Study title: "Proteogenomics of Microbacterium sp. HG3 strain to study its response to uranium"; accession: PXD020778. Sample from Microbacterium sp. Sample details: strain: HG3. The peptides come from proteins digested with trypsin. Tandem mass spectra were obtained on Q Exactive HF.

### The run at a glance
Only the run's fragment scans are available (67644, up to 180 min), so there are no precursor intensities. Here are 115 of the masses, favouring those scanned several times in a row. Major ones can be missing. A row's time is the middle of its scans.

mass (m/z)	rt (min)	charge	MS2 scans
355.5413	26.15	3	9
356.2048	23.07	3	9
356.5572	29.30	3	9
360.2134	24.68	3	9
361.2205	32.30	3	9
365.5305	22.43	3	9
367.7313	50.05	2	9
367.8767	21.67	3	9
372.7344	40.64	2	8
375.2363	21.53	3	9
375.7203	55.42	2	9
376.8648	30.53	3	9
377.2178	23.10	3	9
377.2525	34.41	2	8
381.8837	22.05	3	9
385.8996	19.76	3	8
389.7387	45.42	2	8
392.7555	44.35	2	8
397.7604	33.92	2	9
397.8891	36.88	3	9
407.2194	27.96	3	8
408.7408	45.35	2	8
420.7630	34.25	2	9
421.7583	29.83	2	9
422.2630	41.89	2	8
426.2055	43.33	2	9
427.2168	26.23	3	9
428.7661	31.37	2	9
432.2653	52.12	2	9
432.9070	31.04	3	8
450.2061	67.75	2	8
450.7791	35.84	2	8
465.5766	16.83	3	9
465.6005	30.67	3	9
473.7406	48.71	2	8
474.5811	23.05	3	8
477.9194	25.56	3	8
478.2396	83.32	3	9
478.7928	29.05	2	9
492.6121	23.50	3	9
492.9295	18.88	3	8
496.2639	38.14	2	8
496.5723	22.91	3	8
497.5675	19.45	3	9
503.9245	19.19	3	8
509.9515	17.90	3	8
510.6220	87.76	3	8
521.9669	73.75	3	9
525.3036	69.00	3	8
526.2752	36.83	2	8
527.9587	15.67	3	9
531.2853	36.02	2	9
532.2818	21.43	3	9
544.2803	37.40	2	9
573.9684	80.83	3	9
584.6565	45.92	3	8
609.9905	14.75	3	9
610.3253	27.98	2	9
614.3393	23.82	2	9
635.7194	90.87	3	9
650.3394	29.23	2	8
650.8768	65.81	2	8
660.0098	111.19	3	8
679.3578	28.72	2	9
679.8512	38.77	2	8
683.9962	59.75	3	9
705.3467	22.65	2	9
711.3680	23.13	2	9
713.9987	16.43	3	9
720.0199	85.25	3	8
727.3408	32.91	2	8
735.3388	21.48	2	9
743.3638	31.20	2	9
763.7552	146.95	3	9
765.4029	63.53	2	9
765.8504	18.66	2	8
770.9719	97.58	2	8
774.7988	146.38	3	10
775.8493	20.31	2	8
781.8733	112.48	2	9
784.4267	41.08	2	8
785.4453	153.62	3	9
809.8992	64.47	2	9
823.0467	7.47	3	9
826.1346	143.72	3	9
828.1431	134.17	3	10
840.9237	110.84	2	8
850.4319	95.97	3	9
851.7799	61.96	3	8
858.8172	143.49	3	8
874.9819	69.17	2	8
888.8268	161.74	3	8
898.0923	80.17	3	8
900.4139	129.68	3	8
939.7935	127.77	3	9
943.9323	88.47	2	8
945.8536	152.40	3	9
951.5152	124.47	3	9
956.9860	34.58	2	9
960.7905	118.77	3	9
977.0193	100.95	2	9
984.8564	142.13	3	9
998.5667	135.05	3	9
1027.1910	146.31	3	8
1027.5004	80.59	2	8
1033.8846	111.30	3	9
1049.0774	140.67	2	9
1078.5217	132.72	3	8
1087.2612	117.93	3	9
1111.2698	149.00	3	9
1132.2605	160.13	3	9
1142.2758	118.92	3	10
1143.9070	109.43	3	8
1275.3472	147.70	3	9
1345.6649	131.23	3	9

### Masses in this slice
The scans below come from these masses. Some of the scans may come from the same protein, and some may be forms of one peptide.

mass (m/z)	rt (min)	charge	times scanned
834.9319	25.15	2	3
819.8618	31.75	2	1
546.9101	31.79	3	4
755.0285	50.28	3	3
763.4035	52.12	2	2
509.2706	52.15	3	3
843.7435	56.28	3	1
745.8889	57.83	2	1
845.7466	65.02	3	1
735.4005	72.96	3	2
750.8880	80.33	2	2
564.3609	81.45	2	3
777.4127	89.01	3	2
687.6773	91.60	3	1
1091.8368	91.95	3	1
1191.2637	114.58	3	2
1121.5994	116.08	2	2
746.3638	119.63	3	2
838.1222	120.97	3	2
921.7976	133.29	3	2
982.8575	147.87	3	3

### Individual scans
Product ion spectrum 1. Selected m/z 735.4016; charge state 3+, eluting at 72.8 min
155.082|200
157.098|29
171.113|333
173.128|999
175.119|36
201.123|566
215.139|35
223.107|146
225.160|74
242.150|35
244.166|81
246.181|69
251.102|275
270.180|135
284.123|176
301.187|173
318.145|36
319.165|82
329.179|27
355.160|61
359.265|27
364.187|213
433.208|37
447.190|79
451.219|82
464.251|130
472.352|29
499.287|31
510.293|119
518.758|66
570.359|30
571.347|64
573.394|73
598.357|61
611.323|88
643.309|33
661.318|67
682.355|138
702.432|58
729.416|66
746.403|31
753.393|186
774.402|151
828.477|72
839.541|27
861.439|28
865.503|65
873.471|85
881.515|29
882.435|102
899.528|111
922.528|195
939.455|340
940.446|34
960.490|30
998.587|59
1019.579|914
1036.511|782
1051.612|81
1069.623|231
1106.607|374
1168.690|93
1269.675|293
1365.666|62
Explained peaks:
* 244.166 = y2 +PK
* 301.187 = y3 +G
* 464.251 = y4 +Y
* 611.323 = y5 +F
* 682.355 = y6 +A
* 753.393 = y7 +A
* 882.435 = y8 +E
* 939.455 = y9 +G
* 1036.511 = y10 +P
* 518.758 = y10^2
* 1365.666 = y13 +TEV
* 171.113 = b2 +VA
* 270.180 = b3 +V
* 598.357 = b7
* 839.541 = b9 +KL
* 1069.623 = b11 +TE
* 1168.690 = b12 +V
* 433.208 = y8-NH3^2
* 1051.612 = b11-H2O
* 570.359 = a7
* 242.150 = internal-AVA
* 284.123 = internal-PGE
* 318.145 = internal-YGP
* 329.179 = internal-AVAS
* 355.160 = internal-PGEA
Peptide: VAVASGLKLTEVPGEAAFYGPK (prob. 99%)

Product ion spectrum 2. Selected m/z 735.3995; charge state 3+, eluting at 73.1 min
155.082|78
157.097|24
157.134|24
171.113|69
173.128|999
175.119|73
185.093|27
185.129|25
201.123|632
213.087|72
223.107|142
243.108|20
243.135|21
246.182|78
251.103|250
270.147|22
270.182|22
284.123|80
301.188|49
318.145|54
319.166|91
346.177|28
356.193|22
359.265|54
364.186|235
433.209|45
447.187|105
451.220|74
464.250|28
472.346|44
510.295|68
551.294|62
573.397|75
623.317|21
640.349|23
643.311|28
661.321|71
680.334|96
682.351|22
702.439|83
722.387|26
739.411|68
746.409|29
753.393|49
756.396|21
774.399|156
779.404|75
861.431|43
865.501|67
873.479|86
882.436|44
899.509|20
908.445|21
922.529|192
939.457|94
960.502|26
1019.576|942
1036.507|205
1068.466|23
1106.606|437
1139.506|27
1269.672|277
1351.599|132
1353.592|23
The same precursor as scan 1 and at about the same time. Recurring here: that scan's b3, y3, y4, y6, y7, y8, y9 and y10.
Explained peaks:
* 301.188 = y3 +GPK
* 464.250 = y4 +Y
* 682.351 = y6 +AF
* 753.393 = y7 +A
* 882.436 = y8 +E
* 939.457 = y9 +G
* 1036.507 = y10 +P
* 171.113 = b2 +VA
* 270.182 = b3 +V
* 433.209 = y8-NH3^2
Peptide: VAVASGLKLTEVPGEAAFYGPK (prob. 90%)
Further peaks fit a co-eluting peptide: IAGGVAGNVIPDAC[Carbamidomethyl]EVEVNYR (3+, m/z 735.03): y1 175.119, b2 185.129, y4 551.294, y5 680.334, b9 739.411, y6 779.404, y7 908.445, y11 1351.599

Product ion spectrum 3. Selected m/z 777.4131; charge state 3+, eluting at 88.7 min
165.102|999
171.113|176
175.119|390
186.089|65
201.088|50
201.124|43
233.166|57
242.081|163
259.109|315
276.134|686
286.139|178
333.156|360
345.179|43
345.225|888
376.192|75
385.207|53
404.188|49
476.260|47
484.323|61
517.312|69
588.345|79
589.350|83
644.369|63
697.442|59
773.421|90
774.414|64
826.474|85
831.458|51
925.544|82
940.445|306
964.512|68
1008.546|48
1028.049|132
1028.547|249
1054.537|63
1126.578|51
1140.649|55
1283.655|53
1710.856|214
Explained peaks:
* 175.119 = y1 +R
* 345.225 = y3 +GL
* 644.369 = y6 +ALD
* 773.421 = y7 +E
* 1028.049 = y20^2
* 276.134 = b2 +FQ
* 333.156 = b3 +G
* 404.188 = b4 +A
* 259.109 = b2-NH3
* 1054.537 = b11-H2O
* 186.089 = internal-QG
* 201.088 = internal-EA
* 201.124 = internal-SL
* 345.179 = internal-GSSL
* 1028.547 = y20^2 iso1
Peptide: FQGAGSSLINPTRIDEALDGLR (prob. 90%)
Further peaks fit a co-eluting peptide: GLDVIC[Carbamidomethyl]EKPLAETAEIAATVAR (3+, m/z 776.42): b2 171.113, b3 286.139, b4 385.207, y5 517.312, y6 588.345

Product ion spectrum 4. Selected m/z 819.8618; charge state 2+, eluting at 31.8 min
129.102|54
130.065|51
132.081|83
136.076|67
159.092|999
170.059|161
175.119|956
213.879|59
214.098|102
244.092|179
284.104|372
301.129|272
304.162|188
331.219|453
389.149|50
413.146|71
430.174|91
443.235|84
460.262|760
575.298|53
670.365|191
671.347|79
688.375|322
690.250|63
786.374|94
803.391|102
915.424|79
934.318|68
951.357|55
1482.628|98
Explained peaks:
* 175.119 = y1 +R
* 331.219 = y2 +R
* 460.262 = y3 +E
* 575.298 = y4 +D
* 688.375 = y5 +I
* 803.391 = y6 +D
* 301.129 = b2 +WN
* 430.174 = b3 +E
* 951.357 = b7
* 443.235 = y3-NH3
* 670.365 = y5-H2O
* 671.347 = y5-NH3
* 786.374 = y6-NH3
* 915.424 = y7-NH3
* 284.104 = b2-NH3
* 413.146 = b3-NH3
* 690.250 = b5-NH3
* 934.318 = b7-NH3
* 244.092 = internal-NE
* 136.076 = immonium Y
* 159.092 = immonium W
Peptide: WNENYEDIDERR (prob. 99%)

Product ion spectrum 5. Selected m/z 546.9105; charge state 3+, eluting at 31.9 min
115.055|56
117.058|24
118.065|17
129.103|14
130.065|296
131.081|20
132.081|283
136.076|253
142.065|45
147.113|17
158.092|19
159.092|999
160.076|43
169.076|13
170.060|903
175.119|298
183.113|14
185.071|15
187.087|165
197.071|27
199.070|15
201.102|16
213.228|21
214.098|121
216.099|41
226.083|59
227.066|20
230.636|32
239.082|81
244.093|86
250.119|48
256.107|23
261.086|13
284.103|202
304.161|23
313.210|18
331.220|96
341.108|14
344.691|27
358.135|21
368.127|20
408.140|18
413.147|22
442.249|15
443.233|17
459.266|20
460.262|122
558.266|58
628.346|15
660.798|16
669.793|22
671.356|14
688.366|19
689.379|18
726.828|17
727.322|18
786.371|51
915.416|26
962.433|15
Same neutral mass as scan 4, in a different charge state and at about the same time. The peaks in common include that scan's y1, y2, y3 and y5.
Explained peaks:
* 175.119 = y1 +R
* 331.220 = y2 +R
* 460.262 = y3 +E
* 230.636 = y3^2
* 688.366 = y5 +ID
* 344.691 = y5^2
* 669.793 = y10^2
* 726.828 = y11^2 +N
* 158.092 = y1-NH3
* 313.210 = y2-H2O
* 442.249 = y3-H2O
* 443.233 = y3-NH3
* 558.266 = y4-NH3
* 671.356 = y5-NH3
* 786.371 = y6-NH3
* 915.416 = y7-NH3
* 660.798 = y10-H2O^2
* 284.103 = b2-NH3
* 413.147 = b3-NH3
* 216.099 = internal-NE-CO
* 226.083 = internal-NE-H2O
* 244.093 = internal-NE
* 358.135 = internal-NEN
* 408.140 = internal-YED
* 136.076 = immonium Y
* 159.092 = immonium W
Peptide: WNENYEDIDERR (prob. 99%)

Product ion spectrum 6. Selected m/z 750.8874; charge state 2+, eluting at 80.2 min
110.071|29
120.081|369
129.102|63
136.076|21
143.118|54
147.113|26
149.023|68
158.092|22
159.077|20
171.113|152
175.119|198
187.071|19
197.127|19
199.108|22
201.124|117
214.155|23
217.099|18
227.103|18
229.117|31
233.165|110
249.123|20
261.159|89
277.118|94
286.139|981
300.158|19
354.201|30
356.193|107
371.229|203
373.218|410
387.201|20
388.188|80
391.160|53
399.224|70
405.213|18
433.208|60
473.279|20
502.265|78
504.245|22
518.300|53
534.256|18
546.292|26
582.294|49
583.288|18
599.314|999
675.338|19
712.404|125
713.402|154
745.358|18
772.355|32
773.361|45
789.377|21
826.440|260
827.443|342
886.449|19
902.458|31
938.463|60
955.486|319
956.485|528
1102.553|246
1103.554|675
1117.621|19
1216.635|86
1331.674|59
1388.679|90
Explained peaks:
* 175.119 = y1 +R
* 373.218 = y3 +PT
* 502.265 = y4 +E
* 599.314 = y5 +P
* 712.404 = y6 +L
* 826.440 = y7 +N
* 955.486 = y8 +E
* 1102.553 = y9 +F
* 171.113 = b2 +LG
* 286.139 = b3 +D
* 399.224 = b4 +L
* 546.292 = b5 +F
* 675.338 = b6 +E
* 789.377 = b7 +N
* 902.458 = b8 +L
* 158.092 = y1-NH3
* 356.193 = y3-NH3
* 582.294 = y5-NH3
* 405.213 = y7-NH3^2
* 938.463 = y8-NH3
* 772.355 = b7-NH3
* 143.118 = a2
* 371.229 = a4
* 518.300 = a5
* 199.108 = internal-PT
* 201.124 = internal-DL-CO
* 227.103 = internal-PE
* 229.117 = internal-DL
* 233.165 = internal-LF-CO
* 249.123 = internal-FE-CO
* 261.159 = internal-LF
* 277.118 = internal-FE
* 391.160 = internal-FEN
* 433.208 = internal-GDLF
* 504.245 = internal-LFEN
* 120.081 = immonium F
Peptide: LGDLFENLPEPTR (prob. 99%)

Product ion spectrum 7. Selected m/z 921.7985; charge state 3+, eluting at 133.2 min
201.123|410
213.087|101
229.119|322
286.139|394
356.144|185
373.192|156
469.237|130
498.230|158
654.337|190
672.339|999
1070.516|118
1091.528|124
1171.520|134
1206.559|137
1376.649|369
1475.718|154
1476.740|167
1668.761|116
Explained peaks:
* 1091.528 = y9
* 1206.559 = y10 +D
* 1376.649 = y12 +GI
* 1475.718 = y13 +V
* 229.119 = b2 +DL
* 286.139 = b3 +G
* 201.123 = a2
* 356.144 = internal-PEE
Peptide: DLGFSVPEELSIVGIDGHELGEFFR selected as M+1 (prob. 90%)

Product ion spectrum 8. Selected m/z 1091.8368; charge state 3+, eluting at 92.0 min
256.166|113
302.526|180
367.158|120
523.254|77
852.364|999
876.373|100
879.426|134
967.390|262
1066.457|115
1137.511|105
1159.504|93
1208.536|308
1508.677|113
Explained peaks:
* 852.364 = y8
* 967.390 = y9 +D
* 1066.457 = y10 +V
* 1137.511 = y11 +A
* 1208.536 = y12 +A
* 1508.677 = y31^2
* 256.166 = b3 +AAL
* 876.373 = b9
* 1159.504 = b12 +PDA
Peptide: AALFGDDADPDAPAPTPP[Oxidation]GDGVAAVDPYGMGGDR selected as M+2 (prob. 40%)

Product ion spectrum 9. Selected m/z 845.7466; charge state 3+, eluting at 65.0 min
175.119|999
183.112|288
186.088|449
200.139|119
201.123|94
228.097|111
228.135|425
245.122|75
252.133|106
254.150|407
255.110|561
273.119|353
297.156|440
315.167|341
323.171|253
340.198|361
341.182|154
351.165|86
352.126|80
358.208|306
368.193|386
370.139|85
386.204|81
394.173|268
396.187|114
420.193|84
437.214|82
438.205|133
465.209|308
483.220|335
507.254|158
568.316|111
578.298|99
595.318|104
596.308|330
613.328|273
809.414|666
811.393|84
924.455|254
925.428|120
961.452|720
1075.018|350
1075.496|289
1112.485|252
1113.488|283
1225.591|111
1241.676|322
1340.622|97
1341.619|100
Explained peaks: no ion series assigned
Peptide: unassigned

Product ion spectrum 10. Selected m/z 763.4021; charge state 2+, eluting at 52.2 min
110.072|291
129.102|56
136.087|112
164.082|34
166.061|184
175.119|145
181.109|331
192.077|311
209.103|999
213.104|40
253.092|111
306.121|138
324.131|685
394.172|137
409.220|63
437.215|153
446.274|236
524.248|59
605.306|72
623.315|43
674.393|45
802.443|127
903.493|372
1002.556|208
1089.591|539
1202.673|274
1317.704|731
Explained peaks:
* 175.119 = y1 +R
* 446.274 = y4 +SAL
* 802.443 = y7 +QLD
* 903.493 = y8 +T
* 1002.556 = y9 +V
* 1089.591 = y10 +S
* 1202.673 = y11 +L
* 1317.704 = y12 +D
* 209.103 = b2 +AH
* 324.131 = b3 +D
* 437.215 = b4 +L
* 524.248 = b5 +S
* 623.315 = b6 +V
* 306.121 = b3-H2O
* 605.306 = b6-H2O
* 181.109 = a2
* 409.220 = a4
* 253.092 = internal-HD
* 110.072 = immonium H
Peptide: AHDLSVTQLDSALR (prob. 99%)

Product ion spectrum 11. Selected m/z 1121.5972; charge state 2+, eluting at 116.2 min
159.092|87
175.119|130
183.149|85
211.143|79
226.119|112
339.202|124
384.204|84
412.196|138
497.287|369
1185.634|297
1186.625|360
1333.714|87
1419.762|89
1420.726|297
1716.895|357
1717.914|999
Explained peaks:
* 175.119 = y1 +R
* 1185.634 = y10
* 1419.762 = y12 +SF
* 1716.895 = y15 +PSL
* 211.143 = b2 +LP
* 339.202 = b4 +AG
* 183.149 = a2
* 226.119 = internal-PAG
* 412.196 = internal-PAGW
* 159.092 = immonium W
Peptide: LPAGWPSLSFPLQWQGSTLR selected as M+1 (prob. 75%) / LPAGWPSLSFPLQ[Deamidated]WQGSTLR (prob. 5%) / LPAGWPSLSFPLQWQ[Deamidated]GSTLR (prob. 5%)
A deamidated peptide is hard to tell from a heavier isotope of the unmodified one.

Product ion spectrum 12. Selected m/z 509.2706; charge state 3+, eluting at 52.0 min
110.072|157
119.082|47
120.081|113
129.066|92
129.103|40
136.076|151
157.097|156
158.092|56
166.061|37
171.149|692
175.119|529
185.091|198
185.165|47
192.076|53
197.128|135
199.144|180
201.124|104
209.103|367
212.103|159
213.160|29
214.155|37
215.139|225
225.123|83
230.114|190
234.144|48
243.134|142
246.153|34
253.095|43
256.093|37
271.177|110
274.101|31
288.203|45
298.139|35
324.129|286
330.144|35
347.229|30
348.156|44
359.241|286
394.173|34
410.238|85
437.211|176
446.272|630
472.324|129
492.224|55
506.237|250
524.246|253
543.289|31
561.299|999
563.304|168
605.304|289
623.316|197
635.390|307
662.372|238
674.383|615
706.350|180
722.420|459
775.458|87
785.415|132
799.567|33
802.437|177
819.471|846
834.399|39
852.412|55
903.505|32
The same neutral mass as scan 10, in a different charge state and at about the same time. Recurring here: that scan's b2, b3, b4, b5, b6, y1, y4 and y7.
Explained peaks:
* 175.119 = y1 +R
* 288.203 = y2 +L
* 359.241 = y3 +A
* 446.272 = y4 +S
* 561.299 = y5 +D
* 674.383 = y6 +L
* 802.437 = y7 +Q
* 209.103 = b2 +AH
* 324.129 = b3 +D
* 437.211 = b4 +L
* 524.246 = b5 +S
* 623.316 = b6 +V
* 852.412 = b8 +TQ
* 158.092 = y1-NH3
* 271.177 = y2-NH3
* 543.289 = y5-H2O
* 785.415 = y7-NH3
* 506.237 = b5-H2O
* 605.304 = b6-H2O
* 706.350 = b7-H2O
* 834.399 = b8-H2O
* 201.124 = internal-LS
* 212.103 = internal-TQ-H2O
* 230.114 = internal-TQ
* 253.095 = internal-HD
* 256.093 = internal-DSA-H2O
* 274.101 = internal-DSA
* 110.072 = immonium H
Peptide: AHDLSVTQLDSALR (prob. 99%)

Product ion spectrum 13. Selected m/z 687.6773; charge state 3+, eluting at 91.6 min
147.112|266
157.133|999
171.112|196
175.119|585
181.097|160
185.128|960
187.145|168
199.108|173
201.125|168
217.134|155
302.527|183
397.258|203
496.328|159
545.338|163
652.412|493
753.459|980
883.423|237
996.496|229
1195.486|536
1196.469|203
Explained peaks:
* 147.112 = y1 +K
* 397.258 = y3 +HL
* 496.328 = y4 +V
* 652.412 = y6 +GV
* 753.459 = y7 +T
* 1195.486 = b10
* 217.134 = a2
Peptide: FPVYDDDLDDITGVVHLK (prob. 90%)

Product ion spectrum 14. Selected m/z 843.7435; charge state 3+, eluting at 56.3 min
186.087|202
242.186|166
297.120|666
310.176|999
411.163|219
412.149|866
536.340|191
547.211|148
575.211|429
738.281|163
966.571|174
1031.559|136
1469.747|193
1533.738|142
Explained peaks:
* 310.176 = y2 +YK
* 536.340 = y4 +LI
* 186.087 = b2 +QG
* 966.571 = y8-CH4SO
* 297.120 = b3-NH3
* 411.163 = b4-H2O
* 412.149 = b4-NH3
* 575.211 = b5-NH3
* 738.281 = b6-NH3
* 242.186 = internal-LK
Peptide: QGQDYYLKPMNC[Carbamidomethyl]PM[Oxidation]HILIYK selected as M+1 (prob. 25%) / QGQDYYLKPM[Oxidation]NC[Carbamidomethyl]PMHILIYK selected as M+1 (prob. 25%) / QGQDYYLKPM[Oxidation]N[Deamidated]C[Carbamidomethyl]PMHILIYK (prob. 10%)

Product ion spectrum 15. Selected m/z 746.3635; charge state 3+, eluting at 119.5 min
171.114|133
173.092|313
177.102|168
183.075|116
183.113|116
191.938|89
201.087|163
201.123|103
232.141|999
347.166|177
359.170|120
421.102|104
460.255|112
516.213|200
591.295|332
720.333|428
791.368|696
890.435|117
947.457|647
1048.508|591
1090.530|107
Explained peaks:
* 232.141 = y2 +GR
* 347.166 = y3 +D
* 460.255 = y4 +L
* 591.295 = y5 +M
* 720.333 = y6 +E
* 791.368 = y7 +A
* 890.435 = y8 +V
* 947.457 = y9 +G
* 1048.508 = y10 +T
* 201.087 = b2 +EA
* 183.075 = b2-H2O
* 516.213 = b5-H2O
* 173.092 = a2
* 171.114 = internal-VA
* 183.113 = internal-VT-H2O
* 201.123 = internal-VT
Peptide: EAGFEVTDVAAVTGVAEMLDGR (prob. 90%)

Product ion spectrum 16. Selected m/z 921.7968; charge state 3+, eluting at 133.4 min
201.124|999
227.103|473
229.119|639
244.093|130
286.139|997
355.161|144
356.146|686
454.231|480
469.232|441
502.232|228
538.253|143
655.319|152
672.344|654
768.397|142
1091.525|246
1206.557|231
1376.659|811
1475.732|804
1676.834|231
Explained peaks:
* 655.319 = y5
* 768.397 = y6 +L
* 1091.525 = y9 +GHE
* 1206.557 = y10 +D
* 1376.659 = y12 +GI
* 1475.732 = y13 +V
* 229.119 = b2 +DL
* 286.139 = b3 +G
* 502.232 = b5-H2O
* 201.124 = a2
* 227.103 = internal-PE
* 356.146 = internal-PEE
* 469.232 = internal-PEEL
Peptide: DLGFSVPEELSIVGIDGHELGEFFR selected as M+1 (prob. 90%)

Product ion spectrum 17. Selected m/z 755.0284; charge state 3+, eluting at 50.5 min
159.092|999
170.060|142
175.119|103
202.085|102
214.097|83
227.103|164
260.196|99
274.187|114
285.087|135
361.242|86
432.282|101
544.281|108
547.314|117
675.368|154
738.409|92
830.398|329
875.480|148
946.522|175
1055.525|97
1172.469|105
Explained peaks:
* 260.196 = y2 +LK
* 361.242 = y3 +T
* 432.282 = y4 +A
* 547.314 = y5 +D
* 675.368 = y7 +GA
* 875.480 = y9 +TV
* 946.522 = y10 +A
* 159.092 = immonium W
Peptide: WDDDAVHAAAHQATVGADATLK (prob. 90%)

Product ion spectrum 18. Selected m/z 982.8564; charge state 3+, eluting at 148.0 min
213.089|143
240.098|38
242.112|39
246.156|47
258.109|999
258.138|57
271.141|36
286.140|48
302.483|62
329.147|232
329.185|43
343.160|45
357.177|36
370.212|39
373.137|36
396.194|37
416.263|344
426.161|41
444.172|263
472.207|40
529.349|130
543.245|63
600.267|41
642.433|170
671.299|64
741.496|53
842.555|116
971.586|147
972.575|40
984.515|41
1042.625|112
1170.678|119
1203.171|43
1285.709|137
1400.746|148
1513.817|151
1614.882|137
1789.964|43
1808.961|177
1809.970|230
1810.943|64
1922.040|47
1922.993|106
Explained peaks:
* 246.156 = y2 +AR
* 416.263 = y4 +GL
* 529.349 = y5 +L
* 642.433 = y6 +L
* 741.496 = y7 +V
* 842.555 = y8 +T
* 971.586 = y9 +E
* 1042.625 = y10 +A
* 1170.678 = y11 +Q
* 1285.709 = y12 +D
* 1400.746 = y13 +D
* 1513.817 = y14 +L
* 1614.882 = y15 +T
* 1808.961 = y17 +GH
* 1922.040 = y18 +L
* 258.109 = b3 +DAA
* 329.147 = b4 +A
* 444.172 = b5 +D
* 543.245 = b6 +V
* 600.267 = b7 +G
* 671.299 = b8 +A
* 240.098 = b3-H2O
* 426.161 = b5-H2O
* 271.141 = internal-GAAA
* 286.140 = internal-ADV
* 343.160 = internal-ADVG
* 357.177 = internal-AADV
* 472.207 = internal-LDDQ
* 1809.970 = y17 iso1
Peptide: DAAADVGAAAVLLGHTLDDQAETVLLGLAR (prob. 99%)

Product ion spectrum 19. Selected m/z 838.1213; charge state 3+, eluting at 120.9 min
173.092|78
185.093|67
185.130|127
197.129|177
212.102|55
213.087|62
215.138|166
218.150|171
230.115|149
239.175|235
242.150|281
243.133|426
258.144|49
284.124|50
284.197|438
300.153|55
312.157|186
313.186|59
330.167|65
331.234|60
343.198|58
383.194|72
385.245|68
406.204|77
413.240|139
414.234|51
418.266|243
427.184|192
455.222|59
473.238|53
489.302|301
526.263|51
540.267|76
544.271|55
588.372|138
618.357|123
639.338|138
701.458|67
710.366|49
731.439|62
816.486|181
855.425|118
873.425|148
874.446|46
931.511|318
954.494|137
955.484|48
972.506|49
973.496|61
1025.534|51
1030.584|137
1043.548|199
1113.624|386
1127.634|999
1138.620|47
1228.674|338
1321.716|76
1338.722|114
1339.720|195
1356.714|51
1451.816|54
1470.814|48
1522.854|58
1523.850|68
Explained peaks:
* 218.150 = y2 +AK
* 331.234 = y3 +L
* 418.266 = y4 +S
* 489.302 = y5 +A
* 588.372 = y6 +V
* 701.458 = y7 +L
* 816.486 = y8 +D
* 931.511 = y9 +D
* 1030.584 = y10 +V
* 1127.634 = y11 +P
* 1228.674 = y12 +T
* 1356.714 = y13 +Q
* 284.197 = b3 +GLL
* 413.240 = b4 +E
* 873.425 = b10
* 972.506 = b11 +V
* 1043.548 = b12 +A
* 1338.722 = y13-H2O
* 1339.720 = y13-NH3
* 1451.816 = y14-H2O
* 1522.854 = y15-H2O
* 1523.850 = y15-NH3
* 855.425 = b10-H2O
* 954.494 = b11-H2O
* 1025.534 = b12-H2O
* 1138.620 = b13-H2O
* 385.245 = a4
* 173.092 = internal-TA
* 185.130 = internal-AL
* 197.129 = internal-PV
* 212.102 = internal-QT-H2O
* 215.138 = internal-LE-CO
* 230.115 = internal-QT
* 242.150 = internal-LQ
* 243.133 = internal-LE
* 258.144 = internal-VAS
* 312.157 = internal-PVD
* 313.186 = internal-ALQ
* 330.167 = internal-LES
* 343.198 = internal-LQT
* 414.234 = internal-ALQT
* 427.184 = internal-PVDD
* 540.267 = internal-PVDDL
* 639.338 = internal-PVDDLV
Peptide: GLLESSGGTAVALQTPVDDLVASLAK (prob. 99%)

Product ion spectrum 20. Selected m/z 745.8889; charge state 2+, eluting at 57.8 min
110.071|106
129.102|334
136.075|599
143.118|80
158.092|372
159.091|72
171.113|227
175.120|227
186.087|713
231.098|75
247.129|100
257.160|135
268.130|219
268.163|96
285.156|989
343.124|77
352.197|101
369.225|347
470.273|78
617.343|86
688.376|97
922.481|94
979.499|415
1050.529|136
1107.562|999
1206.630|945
Explained peaks:
* 175.120 = y1 +R
* 369.225 = y3 +PP
* 470.273 = y4 +T
* 617.343 = y5 +F
* 688.376 = y6 +A
* 922.481 = y8 +YA
* 979.499 = y9 +G
* 1050.529 = y10 +A
* 1107.562 = y11 +G
* 1206.630 = y12 +V
* 186.087 = b2 +NA
* 285.156 = b3 +V
* 352.197 = y3-NH3
* 268.130 = b3-NH3
* 158.092 = a2
* 257.160 = a3
* 143.118 = internal-AV-CO
* 171.113 = internal-AV
* 136.075 = immonium Y
Peptide: NAVVGAGYAAFTPPR (prob. 99%)

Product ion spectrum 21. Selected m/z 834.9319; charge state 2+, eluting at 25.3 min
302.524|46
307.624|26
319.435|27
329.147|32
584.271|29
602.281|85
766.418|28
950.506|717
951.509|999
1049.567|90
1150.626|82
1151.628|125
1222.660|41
Explained peaks:
* 766.418 = y8
* 950.506 = y10 +PS
* 1049.567 = y11 +V
* 1150.626 = y12 +T
* 329.147 = b4-H2O
* 602.281 = b7-H2O
Peptide: TSSATATVPSPAPASAPR (prob. 60%)

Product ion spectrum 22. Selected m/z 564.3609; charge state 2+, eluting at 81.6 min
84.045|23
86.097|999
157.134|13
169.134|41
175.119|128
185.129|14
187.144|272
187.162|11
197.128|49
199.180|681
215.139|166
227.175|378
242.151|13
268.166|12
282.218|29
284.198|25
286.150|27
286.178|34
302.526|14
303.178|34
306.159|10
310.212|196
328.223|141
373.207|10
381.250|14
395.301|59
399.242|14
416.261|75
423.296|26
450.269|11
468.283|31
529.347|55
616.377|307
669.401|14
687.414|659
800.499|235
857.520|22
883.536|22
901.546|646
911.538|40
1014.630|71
Explained peaks:
* 175.119 = y1 +R
* 303.178 = y2 +Q
* 416.261 = y3 +I
* 529.347 = y4 +I
* 616.377 = y5 +S
* 687.414 = y6 +A
* 800.499 = y7 +I
* 901.546 = y8 +T
* 1014.630 = y9 +L
* 227.175 = b2 +IL
* 328.223 = b3 +T
* 286.150 = y2-NH3
* 669.401 = y6-H2O
* 883.536 = y8-H2O
* 310.212 = b3-H2O
* 423.296 = b4-H2O
* 199.180 = a2
* 157.134 = internal-IA-CO
* 185.129 = internal-IA
* 187.144 = internal-LT-CO
* 197.128 = internal-LT-H2O
* 215.139 = internal-LT
* 242.151 = internal-IQ
* 268.166 = internal-TIA-H2O
* 286.178 = internal-TIA
* 373.207 = internal-TIAS
* 84.045 = immonium Q-NH3
* 86.097 = immonium L/I
Peptide: ILTIASIIQR (prob. 99%)

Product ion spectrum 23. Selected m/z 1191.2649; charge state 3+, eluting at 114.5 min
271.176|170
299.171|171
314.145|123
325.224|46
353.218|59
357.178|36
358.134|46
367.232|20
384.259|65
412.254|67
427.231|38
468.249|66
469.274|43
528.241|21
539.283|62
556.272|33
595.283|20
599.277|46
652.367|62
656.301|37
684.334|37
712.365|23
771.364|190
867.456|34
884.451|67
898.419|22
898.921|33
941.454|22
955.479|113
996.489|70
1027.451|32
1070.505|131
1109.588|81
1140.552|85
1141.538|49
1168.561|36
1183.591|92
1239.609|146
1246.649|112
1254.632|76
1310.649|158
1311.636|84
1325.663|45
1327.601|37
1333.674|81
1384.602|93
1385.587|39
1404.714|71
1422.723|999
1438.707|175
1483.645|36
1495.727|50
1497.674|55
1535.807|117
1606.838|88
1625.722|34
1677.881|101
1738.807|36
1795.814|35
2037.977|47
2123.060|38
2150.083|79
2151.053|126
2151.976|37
Explained peaks:
* 314.145 = y3 +HSA
* 427.231 = y4 +L
* 556.272 = y5 +E
* 684.334 = y6 +Q
* 771.364 = y7 +S
* 884.451 = y8 +I
* 955.479 = y9 +A
* 1070.505 = y10 +D
* 1183.591 = y11 +L
* 1254.632 = y12 +A
* 1325.663 = y13 +A
* 1422.723 = y14 +P
* 1535.807 = y15 +L
* 1606.838 = y16 +A
* 1677.881 = y17 +A
* 299.171 = b4
* 412.254 = b5 +L
* 469.274 = b6 +G
* 1140.552 = b14
* 1239.609 = b15 +V
* 1310.649 = b16 +A
* 1438.707 = b17 +Q
* 1495.727 = b18 +G
* 1795.814 = b22
* 898.419 = b22^2
* 2150.083 = b26
* 1404.714 = y14-H2O
* 271.176 = a4
* 384.259 = a5
* 353.218 = internal-AALP
* 357.178 = internal-ADVA
* 468.249 = internal-PAALD
* 539.283 = internal-PAALDA
* 898.921 = b22^2 iso1
Peptide: AAGVLGGGGGGRDDVAQGGGADVAALPAALDAISQELHSA (prob. 99%)

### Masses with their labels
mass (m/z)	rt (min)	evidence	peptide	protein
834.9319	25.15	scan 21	TSSATATVPSPAPASAPR (uncertain)	-
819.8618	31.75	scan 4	WNENYEDIDERR	-
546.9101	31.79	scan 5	WNENYEDIDERR	-
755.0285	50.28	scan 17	WDDDAVHAAAHQATVGADATLK	-
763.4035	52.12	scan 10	AHDLSVTQLDSALR	-
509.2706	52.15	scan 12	AHDLSVTQLDSALR	-
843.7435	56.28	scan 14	QGQDYYLKPMNC[Carbamidomethyl]PM[Oxidation]HILIYK selected as M+1 (only a guess)	-
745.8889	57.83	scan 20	NAVVGAGYAAFTPPR	-
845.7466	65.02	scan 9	not assigned	-
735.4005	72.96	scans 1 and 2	VAVASGLKLTEVPGEAAFYGPK	-
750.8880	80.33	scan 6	LGDLFENLPEPTR	-
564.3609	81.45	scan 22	ILTIASIIQR	mltG
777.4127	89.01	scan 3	FQGAGSSLINPTRIDEALDGLR	-
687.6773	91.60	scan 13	FPVYDDDLDDITGVVHLK	-
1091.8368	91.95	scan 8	AALFGDDADPDAPAPTPP[Oxidation]GDGVAAVDPYGMGGDR selected as M+2 (only a guess)	-
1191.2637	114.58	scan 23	AAGVLGGGGGGRDDVAQGGGADVAALPAALDAISQELHSA	-
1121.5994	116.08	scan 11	LPAGWPSLSFPLQWQGSTLR selected as M+1 (uncertain)	-
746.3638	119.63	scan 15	EAGFEVTDVAAVTGVAEMLDGR	-
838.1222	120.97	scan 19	GLLESSGGTAVALQTPVDDLVASLAK	-
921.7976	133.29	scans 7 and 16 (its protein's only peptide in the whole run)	DLGFSVPEELSIVGIDGHELGEFFR selected as M+1	LacI family transcriptional regulator (A0ACD4B708) (rests on one peptide)
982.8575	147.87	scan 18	DAAADVGAAAVLLGHTLDDQAETVLLGLAR	-